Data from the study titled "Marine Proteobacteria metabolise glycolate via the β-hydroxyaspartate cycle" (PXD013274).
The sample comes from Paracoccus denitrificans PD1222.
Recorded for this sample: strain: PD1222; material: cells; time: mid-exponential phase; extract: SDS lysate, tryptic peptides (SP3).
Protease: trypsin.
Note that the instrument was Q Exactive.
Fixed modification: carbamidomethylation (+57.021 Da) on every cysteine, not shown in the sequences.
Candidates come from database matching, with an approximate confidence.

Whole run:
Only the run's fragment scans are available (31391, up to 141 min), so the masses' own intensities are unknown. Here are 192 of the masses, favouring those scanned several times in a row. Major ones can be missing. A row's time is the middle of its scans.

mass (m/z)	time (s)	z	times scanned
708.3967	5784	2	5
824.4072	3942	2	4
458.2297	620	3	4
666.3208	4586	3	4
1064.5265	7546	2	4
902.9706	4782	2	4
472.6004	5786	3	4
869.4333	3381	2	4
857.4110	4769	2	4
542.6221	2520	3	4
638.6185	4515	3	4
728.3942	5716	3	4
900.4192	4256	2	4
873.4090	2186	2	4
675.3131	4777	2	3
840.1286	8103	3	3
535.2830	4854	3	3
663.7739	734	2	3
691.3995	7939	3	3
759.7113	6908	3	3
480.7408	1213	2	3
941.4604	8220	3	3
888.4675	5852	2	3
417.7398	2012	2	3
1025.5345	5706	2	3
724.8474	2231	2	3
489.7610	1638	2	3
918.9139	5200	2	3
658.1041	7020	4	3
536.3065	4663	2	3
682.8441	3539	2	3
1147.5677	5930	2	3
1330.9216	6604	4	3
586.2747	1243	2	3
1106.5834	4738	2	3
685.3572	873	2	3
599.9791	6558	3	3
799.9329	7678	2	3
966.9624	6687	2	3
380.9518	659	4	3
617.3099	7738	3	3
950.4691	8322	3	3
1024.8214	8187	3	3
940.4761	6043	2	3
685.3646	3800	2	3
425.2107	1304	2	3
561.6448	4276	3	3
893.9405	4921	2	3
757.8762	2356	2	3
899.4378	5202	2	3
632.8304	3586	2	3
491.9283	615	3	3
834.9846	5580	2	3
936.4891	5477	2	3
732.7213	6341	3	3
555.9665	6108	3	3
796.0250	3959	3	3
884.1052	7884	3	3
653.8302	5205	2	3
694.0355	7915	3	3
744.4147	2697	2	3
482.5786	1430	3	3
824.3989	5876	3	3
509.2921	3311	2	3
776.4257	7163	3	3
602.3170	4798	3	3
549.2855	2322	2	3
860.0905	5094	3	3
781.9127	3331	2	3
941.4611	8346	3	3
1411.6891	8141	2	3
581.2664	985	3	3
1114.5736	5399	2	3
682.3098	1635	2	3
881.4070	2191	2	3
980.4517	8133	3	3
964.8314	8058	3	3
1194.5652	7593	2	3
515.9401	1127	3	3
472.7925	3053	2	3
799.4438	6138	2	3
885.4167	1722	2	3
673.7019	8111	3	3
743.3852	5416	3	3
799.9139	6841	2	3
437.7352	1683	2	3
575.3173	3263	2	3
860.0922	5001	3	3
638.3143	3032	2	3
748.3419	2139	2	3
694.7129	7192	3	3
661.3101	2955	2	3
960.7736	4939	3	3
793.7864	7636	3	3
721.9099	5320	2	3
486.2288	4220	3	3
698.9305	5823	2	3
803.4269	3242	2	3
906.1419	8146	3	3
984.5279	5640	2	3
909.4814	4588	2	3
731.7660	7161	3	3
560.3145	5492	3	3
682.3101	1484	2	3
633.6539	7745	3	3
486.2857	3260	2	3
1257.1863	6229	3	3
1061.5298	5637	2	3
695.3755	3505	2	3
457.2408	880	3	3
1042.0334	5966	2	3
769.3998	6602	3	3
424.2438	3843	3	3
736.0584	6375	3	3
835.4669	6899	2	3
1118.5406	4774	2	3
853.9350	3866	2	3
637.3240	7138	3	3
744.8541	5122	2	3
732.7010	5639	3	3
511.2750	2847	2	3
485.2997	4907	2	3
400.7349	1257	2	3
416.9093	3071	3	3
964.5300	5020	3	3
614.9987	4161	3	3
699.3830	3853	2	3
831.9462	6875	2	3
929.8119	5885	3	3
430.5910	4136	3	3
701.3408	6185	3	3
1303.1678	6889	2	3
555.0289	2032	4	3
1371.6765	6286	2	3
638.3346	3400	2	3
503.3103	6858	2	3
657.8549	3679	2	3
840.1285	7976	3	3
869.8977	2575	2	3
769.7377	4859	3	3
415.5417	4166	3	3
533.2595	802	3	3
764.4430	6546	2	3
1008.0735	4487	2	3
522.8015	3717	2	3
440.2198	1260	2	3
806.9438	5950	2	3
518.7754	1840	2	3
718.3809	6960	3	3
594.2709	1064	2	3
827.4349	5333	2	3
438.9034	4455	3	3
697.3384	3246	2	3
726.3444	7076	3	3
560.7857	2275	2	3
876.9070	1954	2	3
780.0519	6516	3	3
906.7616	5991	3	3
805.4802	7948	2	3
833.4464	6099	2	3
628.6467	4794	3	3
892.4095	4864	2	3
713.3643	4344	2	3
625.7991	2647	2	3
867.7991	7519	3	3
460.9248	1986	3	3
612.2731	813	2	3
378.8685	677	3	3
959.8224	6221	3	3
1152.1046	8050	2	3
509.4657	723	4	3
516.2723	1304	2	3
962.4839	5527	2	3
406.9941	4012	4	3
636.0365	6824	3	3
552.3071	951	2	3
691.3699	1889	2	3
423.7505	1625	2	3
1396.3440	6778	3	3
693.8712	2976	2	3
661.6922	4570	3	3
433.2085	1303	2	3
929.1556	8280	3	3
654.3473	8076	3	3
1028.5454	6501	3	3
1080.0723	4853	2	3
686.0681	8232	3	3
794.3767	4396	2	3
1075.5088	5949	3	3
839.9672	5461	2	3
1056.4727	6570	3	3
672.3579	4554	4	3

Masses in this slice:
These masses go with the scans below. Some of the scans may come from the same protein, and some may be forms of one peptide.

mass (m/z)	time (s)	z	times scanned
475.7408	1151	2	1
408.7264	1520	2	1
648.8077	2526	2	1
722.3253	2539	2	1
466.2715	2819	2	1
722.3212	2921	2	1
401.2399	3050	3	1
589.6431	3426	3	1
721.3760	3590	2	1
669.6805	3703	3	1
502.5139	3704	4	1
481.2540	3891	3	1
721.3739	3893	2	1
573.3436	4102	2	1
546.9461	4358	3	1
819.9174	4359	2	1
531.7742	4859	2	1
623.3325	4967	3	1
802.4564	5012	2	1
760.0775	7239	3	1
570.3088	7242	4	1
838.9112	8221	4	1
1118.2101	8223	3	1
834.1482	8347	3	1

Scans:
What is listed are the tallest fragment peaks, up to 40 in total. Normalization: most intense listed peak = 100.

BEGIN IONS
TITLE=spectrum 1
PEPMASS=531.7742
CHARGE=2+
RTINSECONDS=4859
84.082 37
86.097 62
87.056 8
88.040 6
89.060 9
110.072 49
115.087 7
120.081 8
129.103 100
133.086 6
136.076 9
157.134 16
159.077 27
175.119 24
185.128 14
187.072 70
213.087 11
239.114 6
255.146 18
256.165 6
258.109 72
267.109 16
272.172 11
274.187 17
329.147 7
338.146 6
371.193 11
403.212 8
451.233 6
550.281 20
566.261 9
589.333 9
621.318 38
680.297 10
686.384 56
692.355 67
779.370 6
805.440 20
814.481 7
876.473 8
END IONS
Possible identities: {"DAALAAFMPR": "secure"}
From: Transcriptional regulator, MarR family (Pden_2588, A1B581)
Labelled peaks:
86.097	L/I immonium
88.040	a1+
120.081	F immonium
157.134	internal-AL-CO
159.077	a2+
175.119	y1+
185.128	internal-AL
187.072	b2+
255.146	y2-NH3+
256.165	internal-AAL
258.109	b3+
272.172	y2+
371.193	b4+
403.212	y3+
550.281	y4+
621.318	y5+
692.355	y6+
805.440	y7+
876.473	y8+

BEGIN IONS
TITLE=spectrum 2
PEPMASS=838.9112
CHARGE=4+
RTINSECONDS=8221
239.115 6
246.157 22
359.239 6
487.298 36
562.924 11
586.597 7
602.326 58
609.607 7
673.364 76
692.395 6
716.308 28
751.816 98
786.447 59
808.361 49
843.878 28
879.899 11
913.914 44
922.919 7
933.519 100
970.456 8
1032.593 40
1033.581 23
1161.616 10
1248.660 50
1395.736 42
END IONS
Possible identities: {"THDNPQGHAEASADALAASLFSEVFIADQLAR": "secure"}
From: Transcriptional regulator, MarR family (Pden_2588, A1B581)
Labelled peaks:
239.115	b2+
246.157	y2+
359.239	y3+
487.298	y4+
562.924	b17+++
586.597	b18+++
602.326	y5+
673.364	y6+
716.308	b14++
751.816	b15++
786.447	y7+
808.361	b16++
843.878	b17++
913.914	b19-H2O++
922.919	b19++
933.519	y8+
970.456	b20-H2O++
1032.593	y9+
1161.616	y10+
1248.660	y11+
1395.736	y12+

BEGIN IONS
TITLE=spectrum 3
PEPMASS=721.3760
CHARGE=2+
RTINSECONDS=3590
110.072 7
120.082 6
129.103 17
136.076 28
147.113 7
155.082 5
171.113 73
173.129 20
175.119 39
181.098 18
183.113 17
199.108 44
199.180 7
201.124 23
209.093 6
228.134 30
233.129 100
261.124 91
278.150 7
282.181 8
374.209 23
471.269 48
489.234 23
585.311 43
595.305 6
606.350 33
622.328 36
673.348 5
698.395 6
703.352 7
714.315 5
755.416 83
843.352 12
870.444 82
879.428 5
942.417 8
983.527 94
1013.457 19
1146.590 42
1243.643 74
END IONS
Possible identities: {"PTPYLDGLNPAQR": "probable"}
Labelled peaks:
136.076	Y immonium
171.113	a2+
175.119	y1+
181.098	b2-H2O+
199.108	b2+
228.134	internal-LN
233.129	internal-PY-CO
261.124	internal-PY
278.150	b3-H2O+
374.209	internal-PYL
471.269	y4+
489.234	internal-PYLD
585.311	y5+
622.328	y11++
698.395	y6+
755.416	y7+
870.444	y8+
983.527	y9+
1146.590	y10+
1243.643	y11+

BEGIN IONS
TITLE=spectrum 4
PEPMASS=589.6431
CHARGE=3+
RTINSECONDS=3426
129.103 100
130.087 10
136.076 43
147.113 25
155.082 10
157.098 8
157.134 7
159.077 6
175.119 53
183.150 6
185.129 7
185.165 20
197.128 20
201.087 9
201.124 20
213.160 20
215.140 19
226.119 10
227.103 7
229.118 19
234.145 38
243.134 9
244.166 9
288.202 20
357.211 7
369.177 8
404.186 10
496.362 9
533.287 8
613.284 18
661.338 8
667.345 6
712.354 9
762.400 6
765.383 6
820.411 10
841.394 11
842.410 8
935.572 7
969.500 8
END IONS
Possible identities: {"KDIAEQIKEVYSESK": "secure"}
From: GapR-like DNA-binding domain-containing protein (Pden_1740, A1B2U3)
Labelled peaks:
129.103	y1-H2O+
130.087	y1-NH3+
136.076	Y immonium
147.113	y1+
226.119	b2-H2O+
227.103	b2-NH3+
234.145	y2+
357.211	b3+
613.284	y5+
661.338	y11-H2O++
667.345	b6-H2O+
712.354	y6+
762.400	y13++
841.394	y7+

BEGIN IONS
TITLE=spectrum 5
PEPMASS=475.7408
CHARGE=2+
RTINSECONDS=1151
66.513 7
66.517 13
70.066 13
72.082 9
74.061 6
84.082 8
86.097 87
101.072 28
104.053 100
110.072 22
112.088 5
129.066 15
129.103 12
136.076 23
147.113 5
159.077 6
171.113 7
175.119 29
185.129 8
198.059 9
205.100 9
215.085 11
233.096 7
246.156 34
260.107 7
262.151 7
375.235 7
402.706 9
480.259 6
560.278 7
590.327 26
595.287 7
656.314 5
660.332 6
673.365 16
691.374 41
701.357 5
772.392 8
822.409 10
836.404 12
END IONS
Possible identities: {"GAMTNTLSR": "secure"}
From: Transcriptional regulator, MarR family (Pden_2588, A1B581)
Labelled peaks:
74.061	T immonium
86.097	L/I immonium
101.072	a2+
104.053	M immonium
112.088	R-NH3 immonium
129.066	b2+
175.119	y1+
205.100	internal-MT-CO
215.085	internal-MT-H2O
233.096	internal-MT
260.107	b3+
262.151	y2+
375.235	y3+
402.706	y7-H2O++
590.327	y5+
673.365	y6-H2O+
691.374	y6+
822.409	y7+

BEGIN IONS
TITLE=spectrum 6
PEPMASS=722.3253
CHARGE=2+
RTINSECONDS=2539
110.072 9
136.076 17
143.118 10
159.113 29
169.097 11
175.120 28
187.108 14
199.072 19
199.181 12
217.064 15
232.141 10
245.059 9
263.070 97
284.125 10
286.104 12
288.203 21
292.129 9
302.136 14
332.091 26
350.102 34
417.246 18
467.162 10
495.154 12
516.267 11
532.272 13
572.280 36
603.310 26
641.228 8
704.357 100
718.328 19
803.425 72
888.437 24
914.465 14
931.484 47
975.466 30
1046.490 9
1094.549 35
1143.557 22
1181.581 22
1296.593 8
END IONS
Possible identities: {"M(ox)DSYQVTADELR": "secure"}
From: GapR-like DNA-binding domain-containing protein (Pden_1740, A1B2U3)
Labelled peaks:
136.076	Y immonium
175.120	y1+
199.072	b2-CH4SO+
245.059	b2-H2O+
263.070	b2+
286.104	b3-CH4SO+
288.203	y2+
292.129	internal-YQ
332.091	b3-H2O+
350.102	b3+
417.246	y3+
495.154	b4-H2O+
532.272	y4+
603.310	y5+
641.228	b5+
704.357	y6+
803.425	y7+
914.465	y8-NH3+
931.484	y8+
1094.549	y9+
1181.581	y10+

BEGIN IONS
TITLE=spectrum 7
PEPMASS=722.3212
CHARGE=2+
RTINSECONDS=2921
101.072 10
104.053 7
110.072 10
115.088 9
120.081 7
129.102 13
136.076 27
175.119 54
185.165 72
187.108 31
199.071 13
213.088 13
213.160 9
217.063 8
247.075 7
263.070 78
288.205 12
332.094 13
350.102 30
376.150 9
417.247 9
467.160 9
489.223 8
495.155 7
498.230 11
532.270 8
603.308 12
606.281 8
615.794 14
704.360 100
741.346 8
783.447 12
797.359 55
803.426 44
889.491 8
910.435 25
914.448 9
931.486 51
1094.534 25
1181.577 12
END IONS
The same precursor as scan 6, but 6 min later. Shared peaks include that scan's y2+, y3+, y4+, y5+, y6+, y7+, y8+ and y10+.
Possible identities: {"M(ox)DSYQVTADELR": "probable"}
From: GapR-like DNA-binding domain-containing protein (Pden_1740, A1B2U3)
Labelled peaks:
101.072	Q immonium
104.053	M immonium
136.076	Y immonium
175.119	y1+
199.071	b2-CH4SO+
263.070	b2+
288.205	y2+
332.094	b3-H2O+
350.102	b3+
417.247	y3+
495.155	b4-H2O+
532.270	y4+
603.308	y5+
704.360	y6+
803.426	y7+
914.448	y8-NH3+
931.486	y8+
1181.577	y10+

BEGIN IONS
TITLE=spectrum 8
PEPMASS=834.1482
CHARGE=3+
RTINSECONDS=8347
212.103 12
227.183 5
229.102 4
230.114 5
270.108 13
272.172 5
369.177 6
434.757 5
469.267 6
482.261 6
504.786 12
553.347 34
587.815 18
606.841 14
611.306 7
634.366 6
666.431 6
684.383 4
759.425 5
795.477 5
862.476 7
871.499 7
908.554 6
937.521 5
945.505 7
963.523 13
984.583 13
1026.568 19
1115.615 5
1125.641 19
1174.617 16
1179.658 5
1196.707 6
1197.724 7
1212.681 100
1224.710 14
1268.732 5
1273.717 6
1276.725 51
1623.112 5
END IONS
Possible identities: {"RDLIWLASAVVPGDVLEIPALPR": "secure"}
From: L,D-TPase catalytic domain-containing protein (Pden_2376, A1B4M2)
Labelled peaks:
212.103	internal-ASA-H2O
230.114	internal-ASA
270.108	internal-PGD
272.172	y2+
369.177	internal-VPGD
434.757	b7++
469.267	b8-H2O++
482.261	internal-PGDVL
504.786	b9-H2O++
553.347	y5+
611.306	internal-PGDVLE
666.431	y6+
684.383	b5+
795.477	y7+
908.554	y8+
937.521	b8-H2O+
1026.568	b9+
1125.641	b10+
1179.658	y11+
1224.710	b11+
1276.725	y12+
Probably co-isolated: NGIHIVDLTQTVPMLDAALQVVR (3+, m/z 835.13): b6+ 634.366, b8+ 862.476, y8+ 871.499, b9+ 963.523, y9+ 984.583, y11+ 1212.681

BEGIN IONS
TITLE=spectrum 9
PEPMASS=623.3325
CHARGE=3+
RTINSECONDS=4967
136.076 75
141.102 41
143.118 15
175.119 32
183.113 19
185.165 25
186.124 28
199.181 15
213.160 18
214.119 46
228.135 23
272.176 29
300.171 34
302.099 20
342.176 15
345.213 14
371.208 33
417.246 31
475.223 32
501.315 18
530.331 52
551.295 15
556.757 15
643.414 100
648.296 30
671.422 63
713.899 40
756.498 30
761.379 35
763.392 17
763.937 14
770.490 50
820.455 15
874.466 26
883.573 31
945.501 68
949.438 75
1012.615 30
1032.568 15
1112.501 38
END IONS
Possible identities: {"PARPEPDADYILLIER": "probable"}
Labelled peaks:
136.076	Y immonium
141.102	a2+
175.119	y1+
302.099	internal-DAD
417.246	y3+
475.223	b9++
530.331	y4+
551.295	b5+
556.757	b10++
643.414	y5+
756.498	y6+
763.392	y13-H2O++
949.438	b9+
1112.501	b10+
Probably co-isolated: GAVNVGDELEIVGIRPTK (3+, m/z 623.01): b3+ 228.135, b4+ 342.176, y3+ 345.213, y4+ 501.315, y6+ 671.422, y7+ 770.490, y8+ 883.573, y9+ 1012.615

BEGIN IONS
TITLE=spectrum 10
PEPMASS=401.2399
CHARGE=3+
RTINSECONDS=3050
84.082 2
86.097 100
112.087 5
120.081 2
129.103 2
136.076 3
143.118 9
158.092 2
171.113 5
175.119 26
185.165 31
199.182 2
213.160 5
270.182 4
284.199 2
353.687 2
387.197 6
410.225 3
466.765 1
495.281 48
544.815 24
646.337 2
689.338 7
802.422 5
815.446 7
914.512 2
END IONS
Possible identities: {"IVGLLYRPDR": "secure"}
From: L,D-TPase catalytic domain-containing protein (Pden_2376, A1B4M2)
Labelled peaks:
86.097	L/I immonium
112.087	R-NH3 immonium
136.076	Y immonium
143.118	internal-GL-CO
158.092	y1-NH3+
171.113	internal-GL
175.119	y1+
185.165	a2+
213.160	b2+
270.182	b3+
284.199	internal-GLL
353.687	y5++
387.197	y3+
410.225	y6++
466.765	y7++
495.281	y8++
544.815	y9++
689.338	y5-NH3+
802.422	y6-NH3+
914.512	y7-H2O+

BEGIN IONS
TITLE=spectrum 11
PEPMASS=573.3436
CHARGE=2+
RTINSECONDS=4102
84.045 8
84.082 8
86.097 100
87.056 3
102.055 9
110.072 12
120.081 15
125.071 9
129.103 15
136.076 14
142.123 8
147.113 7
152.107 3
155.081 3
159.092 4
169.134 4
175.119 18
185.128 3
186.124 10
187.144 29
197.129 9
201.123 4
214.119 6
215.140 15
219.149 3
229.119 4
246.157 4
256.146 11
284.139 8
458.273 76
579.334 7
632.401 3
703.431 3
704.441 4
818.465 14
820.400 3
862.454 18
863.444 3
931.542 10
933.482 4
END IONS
Possible identities: {"LTIDATGTILK": "secure"}
From: Uncharacterized protein (Pden_4223, A1B9U3)
Labelled peaks:
84.082	K-NH3 immonium
86.097	L/I immonium
129.103	y1-H2O+
147.113	y1+
187.144	a2+
197.129	b2-H2O+
215.140	b2+
632.401	y6+
703.431	y7+
818.465	y8+
931.542	y9+

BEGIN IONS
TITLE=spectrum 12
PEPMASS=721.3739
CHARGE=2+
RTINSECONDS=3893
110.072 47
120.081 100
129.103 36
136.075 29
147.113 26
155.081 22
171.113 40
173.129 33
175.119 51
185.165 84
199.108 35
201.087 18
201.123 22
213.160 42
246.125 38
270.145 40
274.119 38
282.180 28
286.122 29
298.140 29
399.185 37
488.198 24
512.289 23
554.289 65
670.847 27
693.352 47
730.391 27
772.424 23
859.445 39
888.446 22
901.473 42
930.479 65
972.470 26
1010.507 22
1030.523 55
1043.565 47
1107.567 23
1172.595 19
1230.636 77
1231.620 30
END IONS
Possible identities: {"TPAELAEAFHVTR": "secure"}
From: Transcriptional regulator, MarR family (Pden_2588, A1B581)
Labelled peaks:
110.072	H immonium
120.081	F immonium
171.113	a2+
175.119	y1+
199.108	b2+
270.145	b3+
298.140	internal-PAE
399.185	b4+
512.289	y4+
670.847	y12++
730.391	y6+
859.445	y7+
930.479	y8+
1043.565	y9+
1172.595	y10+

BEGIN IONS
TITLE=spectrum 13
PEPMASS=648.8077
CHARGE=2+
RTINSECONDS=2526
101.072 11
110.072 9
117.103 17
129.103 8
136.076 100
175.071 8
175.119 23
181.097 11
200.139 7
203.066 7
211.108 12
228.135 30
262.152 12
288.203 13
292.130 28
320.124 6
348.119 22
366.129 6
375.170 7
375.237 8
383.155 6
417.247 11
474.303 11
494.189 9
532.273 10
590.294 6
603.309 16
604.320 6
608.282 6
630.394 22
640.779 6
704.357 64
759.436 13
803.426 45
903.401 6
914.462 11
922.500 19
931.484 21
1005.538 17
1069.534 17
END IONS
Against scan 7, this peptide measures about 147.03 Da lighter. The peaks in common include that scan's y1+, y2+, y3+, y4+, y5+, y6+, y7+ and y8+.
Possible identities: {"DSYQVTADELR": "secure"}
From: GapR-like DNA-binding domain-containing protein (Pden_1740, A1B2U3)
Labelled peaks:
101.072	Q immonium
136.076	Y immonium
175.071	a2+
175.119	y1+
203.066	b2+
288.203	y2+
292.130	internal-YQ
348.119	b3-H2O+
366.129	b3+
417.247	y3+
494.189	b4+
532.273	y4+
603.309	y5+
704.357	y6+
803.426	y7+
914.462	y8-NH3+
931.484	y8+
Probably co-isolated: VQM(ox)YEGVVISR (2+, m/z 648.83): b2+ 228.135, y2+ 262.152, b3+ 375.170, y3+ 375.237, y4+ 474.303, y6+ 630.394, y7+ 759.436, y8+ 922.500, y9+ 1069.534

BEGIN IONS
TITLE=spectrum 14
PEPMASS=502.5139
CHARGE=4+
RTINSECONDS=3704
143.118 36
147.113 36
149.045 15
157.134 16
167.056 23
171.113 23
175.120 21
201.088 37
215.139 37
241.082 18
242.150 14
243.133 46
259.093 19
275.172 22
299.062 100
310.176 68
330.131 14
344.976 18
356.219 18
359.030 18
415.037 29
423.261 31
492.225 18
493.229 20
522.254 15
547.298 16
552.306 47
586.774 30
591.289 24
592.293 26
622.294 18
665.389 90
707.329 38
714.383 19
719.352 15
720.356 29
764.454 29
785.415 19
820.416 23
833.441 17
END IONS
Possible identities: {"KDKDQVAEEEAVLEIYK": "secure"}
From: GapR-like DNA-binding domain-containing protein (Pden_1740, A1B2U3)
Labelled peaks:
147.113	y1+
310.176	y2+
330.131	internal-AEE
356.219	internal-LEI
423.261	y3+
522.254	b9++
547.298	y9++
552.306	y4+
586.774	b10++
622.294	b11++
665.389	y5+
714.383	b6+
764.454	y6+
785.415	b7+

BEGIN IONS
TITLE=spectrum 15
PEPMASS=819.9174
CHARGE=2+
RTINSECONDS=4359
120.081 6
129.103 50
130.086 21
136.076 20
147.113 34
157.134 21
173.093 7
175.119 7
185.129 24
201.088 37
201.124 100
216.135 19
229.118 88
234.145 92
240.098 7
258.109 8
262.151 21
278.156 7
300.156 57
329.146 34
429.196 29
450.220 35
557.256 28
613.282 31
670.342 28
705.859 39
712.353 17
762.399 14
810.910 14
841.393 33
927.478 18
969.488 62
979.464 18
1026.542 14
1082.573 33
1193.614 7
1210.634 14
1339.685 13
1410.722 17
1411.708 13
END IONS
Relative to scan 4, this peptide measures about 128.09 Da lighter. The peaks in common include scan 4's y1+, y2+, y5+, y6+, y7+ and y13++. Shifted by that mass: scan 4's b3+ to 229.118 (b2+ here).
Possible identities: {"DIAEQIKEVYSESK": "secure"}
From: GapR-like DNA-binding domain-containing protein (Pden_1740, A1B2U3)
Labelled peaks:
129.103	y1-H2O+
130.086	y1-NH3+
136.076	Y immonium
147.113	y1+
157.134	internal-IA-CO
173.093	internal-AE-CO
185.129	internal-IA
201.088	internal-AE
201.124	a2+
216.135	y2-H2O+
229.118	b2+
234.145	y2+
240.098	internal-EQ-H2O
258.109	internal-EQ
300.156	b3+
329.146	internal-AEQ
429.196	b4+
450.220	y4+
557.256	b5+
613.282	y5+
670.342	b6+
705.859	y12++
712.353	y6+
762.399	y13++
810.910	p-H2O++
841.393	y7+
927.478	b8+
969.488	y8+
1026.542	b9+
1082.573	y9+
1193.614	y10-NH3+
1210.634	y10+
1339.685	y11+
1410.722	y12+

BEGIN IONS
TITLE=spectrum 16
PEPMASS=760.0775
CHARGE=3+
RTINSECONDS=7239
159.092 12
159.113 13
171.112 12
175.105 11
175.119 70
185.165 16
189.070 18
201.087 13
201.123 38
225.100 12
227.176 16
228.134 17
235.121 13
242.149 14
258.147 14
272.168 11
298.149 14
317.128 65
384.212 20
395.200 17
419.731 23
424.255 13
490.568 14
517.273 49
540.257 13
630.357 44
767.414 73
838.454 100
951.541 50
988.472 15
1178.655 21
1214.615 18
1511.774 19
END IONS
Possible identities: {"GMQISHFSVLNLLAHLNVER": "secure"}
From: Transcriptional regulator, MarR family (Pden_2588, A1B581)
Labelled peaks:
175.119	y1+
189.070	b2+
201.123	internal-IS
225.100	internal-SH
227.176	internal-LL
228.134	internal-LN
242.149	internal-QI
317.128	b3+
384.212	y6++
419.731	y7++
517.273	y4+
630.357	y5+
767.414	y6+
838.454	y7+
951.541	y8+
1178.655	y10+

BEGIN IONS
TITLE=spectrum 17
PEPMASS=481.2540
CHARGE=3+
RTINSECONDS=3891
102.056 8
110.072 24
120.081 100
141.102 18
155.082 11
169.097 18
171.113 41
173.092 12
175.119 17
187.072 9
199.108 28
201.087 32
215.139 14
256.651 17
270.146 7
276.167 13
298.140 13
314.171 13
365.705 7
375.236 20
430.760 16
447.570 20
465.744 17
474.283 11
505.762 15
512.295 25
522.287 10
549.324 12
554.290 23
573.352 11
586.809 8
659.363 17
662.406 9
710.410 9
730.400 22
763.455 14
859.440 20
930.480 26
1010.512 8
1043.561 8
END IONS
The same neutral mass as scan 12, in a different charge state and at about the same time. Recurring here: that scan's b2+, b3+, y1+, y4+, y6+, y7+, y8+ and y9+.
Possible identities: {"TPAELAEAFHVTR": "secure"}
From: Transcriptional regulator, MarR family (Pden_2588, A1B581)
Labelled peaks:
102.056	E immonium
110.072	H immonium
120.081	F immonium
141.102	internal-PA-CO
169.097	internal-PA
171.113	a2+
173.092	internal-AE-CO
175.119	y1+
199.108	b2+
201.087	internal-AE
256.651	y4++
270.146	b3+
276.167	y2+
298.140	internal-PAE
314.171	internal-AEL
365.705	y6++
375.236	y3+
447.570	y12+++
465.744	y8++
512.295	y4+
522.287	y9++
586.809	y10++
659.363	y5+
730.400	y6+
859.440	y7+
930.480	y8+
1043.561	y9+
Probably co-isolated: ADFPGGDAHVLWR (3+, m/z 480.91): b2+ 187.072, y3+ 474.283, y4+ 573.352, y5+ 710.410, y9+ 1010.512

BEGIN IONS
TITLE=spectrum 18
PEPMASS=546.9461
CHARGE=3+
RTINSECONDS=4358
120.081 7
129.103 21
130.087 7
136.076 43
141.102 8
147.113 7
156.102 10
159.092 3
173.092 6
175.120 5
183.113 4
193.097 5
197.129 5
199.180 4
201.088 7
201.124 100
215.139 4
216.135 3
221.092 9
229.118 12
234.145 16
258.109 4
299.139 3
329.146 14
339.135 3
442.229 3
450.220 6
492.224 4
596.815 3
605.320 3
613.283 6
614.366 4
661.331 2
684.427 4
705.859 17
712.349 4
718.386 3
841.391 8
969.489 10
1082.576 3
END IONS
Same neutral mass as scan 15, at another charge and at about the same time. Shared peaks include scan 15's y2+, y4+, y5+, y6+, y7+, y8+, y9+ and y12++.
Possible identities: {"DIAEQIKEVYSESK": "secure"}
From: GapR-like DNA-binding domain-containing protein (Pden_1740, A1B2U3)
Labelled peaks:
129.103	y1-H2O+
130.087	y1-NH3+
136.076	Y immonium
147.113	y1+
173.092	y3-H2O++
201.088	internal-AE
201.124	a2+
216.135	y2-H2O+
229.118	b2+
234.145	y2+
258.109	internal-EQ
329.146	internal-AEQ
442.229	internal-IAEQ
450.220	y4+
596.815	y10-H2O++
613.283	y5+
661.331	y11-H2O++
705.859	y12++
712.349	y6+
841.391	y7+
969.489	y8+
1082.576	y9+

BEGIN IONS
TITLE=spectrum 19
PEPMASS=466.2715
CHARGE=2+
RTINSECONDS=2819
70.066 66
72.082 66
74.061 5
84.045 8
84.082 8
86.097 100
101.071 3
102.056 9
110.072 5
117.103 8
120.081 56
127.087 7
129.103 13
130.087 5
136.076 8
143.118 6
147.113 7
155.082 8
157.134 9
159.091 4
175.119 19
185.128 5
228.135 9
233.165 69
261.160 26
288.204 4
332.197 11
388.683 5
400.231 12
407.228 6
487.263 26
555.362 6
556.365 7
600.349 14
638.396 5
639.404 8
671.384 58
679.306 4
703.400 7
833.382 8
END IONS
Possible identities: {"FIAISPAGR": "secure"}
From: Transcriptional regulator, MarR family (Pden_2588, A1B581)
Labelled peaks:
70.066	P immonium
86.097	L/I immonium
120.081	F immonium
157.134	internal-IA-CO
175.119	y1+
185.128	internal-IA
233.165	a2+
261.160	b2+
332.197	b3+
400.231	y4+
487.263	y5+
600.349	y6+
671.384	y7+

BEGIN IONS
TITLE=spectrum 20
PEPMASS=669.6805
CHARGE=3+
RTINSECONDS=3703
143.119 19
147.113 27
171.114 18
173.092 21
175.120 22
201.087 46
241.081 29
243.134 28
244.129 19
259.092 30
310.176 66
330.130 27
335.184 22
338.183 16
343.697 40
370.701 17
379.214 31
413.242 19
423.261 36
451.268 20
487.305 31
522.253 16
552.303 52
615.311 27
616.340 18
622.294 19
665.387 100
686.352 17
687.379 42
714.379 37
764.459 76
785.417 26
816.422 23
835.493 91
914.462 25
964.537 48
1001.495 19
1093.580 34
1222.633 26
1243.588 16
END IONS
The same neutral mass as scan 14, in a different charge state and at about the same time. Shared peaks include scan 14's b9++, b11++, y1+, y2+, y3+, y4+, y5+ and y6+.
Possible identities: {"KDKDQVAEEEAVLEIYK": "secure"}
From: GapR-like DNA-binding domain-containing protein (Pden_1740, A1B2U3)
Labelled peaks:
143.119	internal-VA-CO
147.113	y1+
171.114	internal-VA
173.092	internal-AE-CO
201.087	internal-AE
241.081	internal-EE-H2O
243.134	internal-LE
244.129	b2+
259.092	internal-EE
310.176	y2+
330.130	internal-AEE
413.242	internal-EAVL
423.261	y3+
522.253	b9++
552.303	y4+
615.311	b5+
622.294	b11++
665.387	y5+
714.379	b6+
764.459	y6+
785.417	b7+
835.493	y7+
914.462	b8+
964.537	y8+
1093.580	y9+
1222.633	y10+
1243.588	b11+
Probably co-isolated: VTHLPGLSVTGQEAEGAAIR (3+, m/z 669.36): y1+ 175.120, b3+ 338.183, b4+ 451.268, y6+ 616.340, y7+ 687.379, y8+ 816.422

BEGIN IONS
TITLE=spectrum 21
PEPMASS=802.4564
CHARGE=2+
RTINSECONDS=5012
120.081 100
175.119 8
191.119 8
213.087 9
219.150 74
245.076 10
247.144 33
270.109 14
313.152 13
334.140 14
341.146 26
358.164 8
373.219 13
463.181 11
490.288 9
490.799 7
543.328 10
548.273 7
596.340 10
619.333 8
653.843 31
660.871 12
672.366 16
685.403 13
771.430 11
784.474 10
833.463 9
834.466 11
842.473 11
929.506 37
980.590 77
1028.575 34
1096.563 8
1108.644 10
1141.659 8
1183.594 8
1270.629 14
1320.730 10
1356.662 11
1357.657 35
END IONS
Possible identities: {"LGLPDGAPVVAAPIGTR": "probable"}
From: Glycosyl transferase, group 1 (Pden_2295, A1B4E2)
Labelled peaks:
175.119	y1+
270.109	internal-PDG
341.146	internal-PDGA
490.799	y10++
543.328	y5+
660.871	y14++
685.403	y7+
784.474	y8+
980.590	y10+
1108.644	y12+
1320.730	y14+
Probably co-isolated: VFSSSDFTIETLEK (2+, m/z 801.90): b2+ 247.144, y4+ 490.288, y5+ 619.333, y7+ 833.463, y12+ 1356.662

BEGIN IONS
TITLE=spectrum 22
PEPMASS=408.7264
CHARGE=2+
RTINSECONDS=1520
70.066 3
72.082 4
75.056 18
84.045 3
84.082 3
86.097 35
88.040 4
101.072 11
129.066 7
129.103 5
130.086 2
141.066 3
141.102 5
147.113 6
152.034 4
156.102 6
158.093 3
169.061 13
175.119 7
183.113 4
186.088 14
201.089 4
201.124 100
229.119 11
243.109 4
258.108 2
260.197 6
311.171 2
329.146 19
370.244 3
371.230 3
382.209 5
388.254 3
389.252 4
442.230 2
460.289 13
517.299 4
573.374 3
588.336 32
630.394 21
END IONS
Against scan 18, the neutral mass is about 822.38 Da lighter. Shared peaks include that scan's b2+ and y1+. Shifted by that mass: scan 18's y9+ to 260.197 (y2+ here).
Possible identities: {"DIAEQIK": "secure"}
From: GapR-like DNA-binding domain-containing protein (Pden_1740, A1B2U3)
Labelled peaks:
84.045	E-H2O immonium
84.082	K-NH3 immonium
86.097	L/I immonium
88.040	a1+
101.072	Q immonium
129.103	y1-H2O+
130.086	y1-NH3+
147.113	y1+
201.089	internal-AE
201.124	a2+
229.119	b2+
258.108	internal-EQ
260.197	y2+
329.146	internal-AEQ
370.244	y3-H2O+
371.230	y3-NH3+
388.254	y3+
442.230	internal-IAEQ
517.299	y4+
588.336	y5+
Probably co-isolated: GQGIATLR (2+, m/z 408.24): y1+ 175.119, b2+ 186.088, b3+ 243.109, y3+ 389.252, y4+ 460.289, y5+ 573.374, y6+ 630.394

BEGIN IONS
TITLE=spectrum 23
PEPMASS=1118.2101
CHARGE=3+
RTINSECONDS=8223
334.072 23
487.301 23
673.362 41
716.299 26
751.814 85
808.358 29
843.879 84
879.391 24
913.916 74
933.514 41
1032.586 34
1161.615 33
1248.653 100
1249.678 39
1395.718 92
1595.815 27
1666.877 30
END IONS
The same neutral mass as scan 2, in a different charge state and at about the same time. The peaks in common include that scan's b17++, y4+, y6+, y8+, y9+, y10+, y11+ and y12+.
Possible identities: {"THDNPQGHAEASADALAASLFSEVFIADQLAR": "probable"}
From: Transcriptional regulator, MarR family (Pden_2588, A1B581)
Labelled peaks:
487.301	y4+
673.362	y6+
716.299	b14++
751.814	b15++
808.358	b16++
843.879	b17++
879.391	b18++
913.916	b19-H2O++
933.514	y8+
1032.586	y9+
1161.615	y10+
1248.653	y11+
1395.718	y12+
1595.815	y14+
1666.877	y15+

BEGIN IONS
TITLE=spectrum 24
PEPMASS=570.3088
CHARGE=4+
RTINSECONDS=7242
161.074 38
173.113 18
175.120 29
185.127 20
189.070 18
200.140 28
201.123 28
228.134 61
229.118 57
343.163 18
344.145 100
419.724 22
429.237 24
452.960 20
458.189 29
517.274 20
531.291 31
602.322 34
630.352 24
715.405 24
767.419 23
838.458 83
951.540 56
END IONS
Same neutral mass as scan 16, at another charge and at about the same time. The peaks in common include that scan's b2+, y1+, y4+, y6+, y7+ and y8+.
Possible identities: {"GMQISHFSVLNLLAHLNVER": "probable"}
From: Transcriptional regulator, MarR family (Pden_2588, A1B581)
Labelled peaks:
161.074	a2+
175.120	y1+
189.070	b2+
343.163	internal-NVE
517.274	y4+
767.419	y6+
838.458	y7+
951.540	y8+

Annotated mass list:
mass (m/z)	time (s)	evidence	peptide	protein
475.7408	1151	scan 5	GAMTNTLSR	Transcriptional regulator, MarR family (A1B581)
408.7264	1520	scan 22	DIAEQIK	GapR-like DNA-binding domain-containing protein (A1B2U3)
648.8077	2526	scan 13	DSYQVTADELR	GapR-like DNA-binding domain-containing protein (A1B2U3)
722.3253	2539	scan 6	M(ox)DSYQVTADELR	GapR-like DNA-binding domain-containing protein (A1B2U3)
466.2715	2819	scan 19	FIAISPAGR	Transcriptional regulator, MarR family (A1B581)
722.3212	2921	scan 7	M(ox)DSYQVTADELR	GapR-like DNA-binding domain-containing protein (A1B2U3)
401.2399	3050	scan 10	IVGLLYRPDR	L,D-TPase catalytic domain-containing protein (A1B4M2)
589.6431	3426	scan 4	KDIAEQIKEVYSESK	GapR-like DNA-binding domain-containing protein (A1B2U3)
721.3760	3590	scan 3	PTPYLDGLNPAQR	-
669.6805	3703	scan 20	KDKDQVAEEEAVLEIYK	GapR-like DNA-binding domain-containing protein (A1B2U3)
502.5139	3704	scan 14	KDKDQVAEEEAVLEIYK	GapR-like DNA-binding domain-containing protein (A1B2U3)
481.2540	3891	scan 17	TPAELAEAFHVTR	Transcriptional regulator, MarR family (A1B581)
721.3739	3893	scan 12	TPAELAEAFHVTR	Transcriptional regulator, MarR family (A1B581)
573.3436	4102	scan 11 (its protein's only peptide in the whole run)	LTIDATGTILK	Uncharacterized protein (A1B9U3) (rests on one peptide)
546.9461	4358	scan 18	DIAEQIKEVYSESK	GapR-like DNA-binding domain-containing protein (A1B2U3)
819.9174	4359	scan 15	DIAEQIKEVYSESK	GapR-like DNA-binding domain-containing protein (A1B2U3)
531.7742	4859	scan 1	DAALAAFMPR	Transcriptional regulator, MarR family (A1B581)
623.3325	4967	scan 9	PARPEPDADYILLIER	-
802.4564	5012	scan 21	LGLPDGAPVVAAPIGTR	Glycosyl transferase, group 1 (A1B4E2)
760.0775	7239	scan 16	GMQISHFSVLNLLAHLNVER	Transcriptional regulator, MarR family (A1B581)
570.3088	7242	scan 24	GMQISHFSVLNLLAHLNVER	Transcriptional regulator, MarR family (A1B581)
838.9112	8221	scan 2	THDNPQGHAEASADALAASLFSEVFIADQLAR	Transcriptional regulator, MarR family (A1B581)
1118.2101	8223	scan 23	THDNPQGHAEASADALAASLFSEVFIADQLAR	Transcriptional regulator, MarR family (A1B581)
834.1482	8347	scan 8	RDLIWLASAVVPGDVLEIPALPR	L,D-TPase catalytic domain-containing protein (A1B4M2)

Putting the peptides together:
- Scans 1, 2, 5, 12, 16, 17, 19, 23 and 24: 6 peptides of Transcriptional regulator, MarR family (Pden_2588, A1B581). These scans cover residues 5-36, 46-87, 107-115 and 119-128 of its 169 residues.
- Scans 4, 6, 7, 13, 14, 15, 18, 20 and 22: 6 peptides of GapR-like DNA-binding domain-containing protein (Pden_1740, A1B2U3). These scans cover residues 1-12, 26-40 and 58-74 of its 80 residues.
- Scans 8 and 10: 2 peptides of L,D-TPase catalytic domain-containing protein (Pden_2376, A1B4M2). These scans cover residues 40-49 and 139-161 of its 174 residues.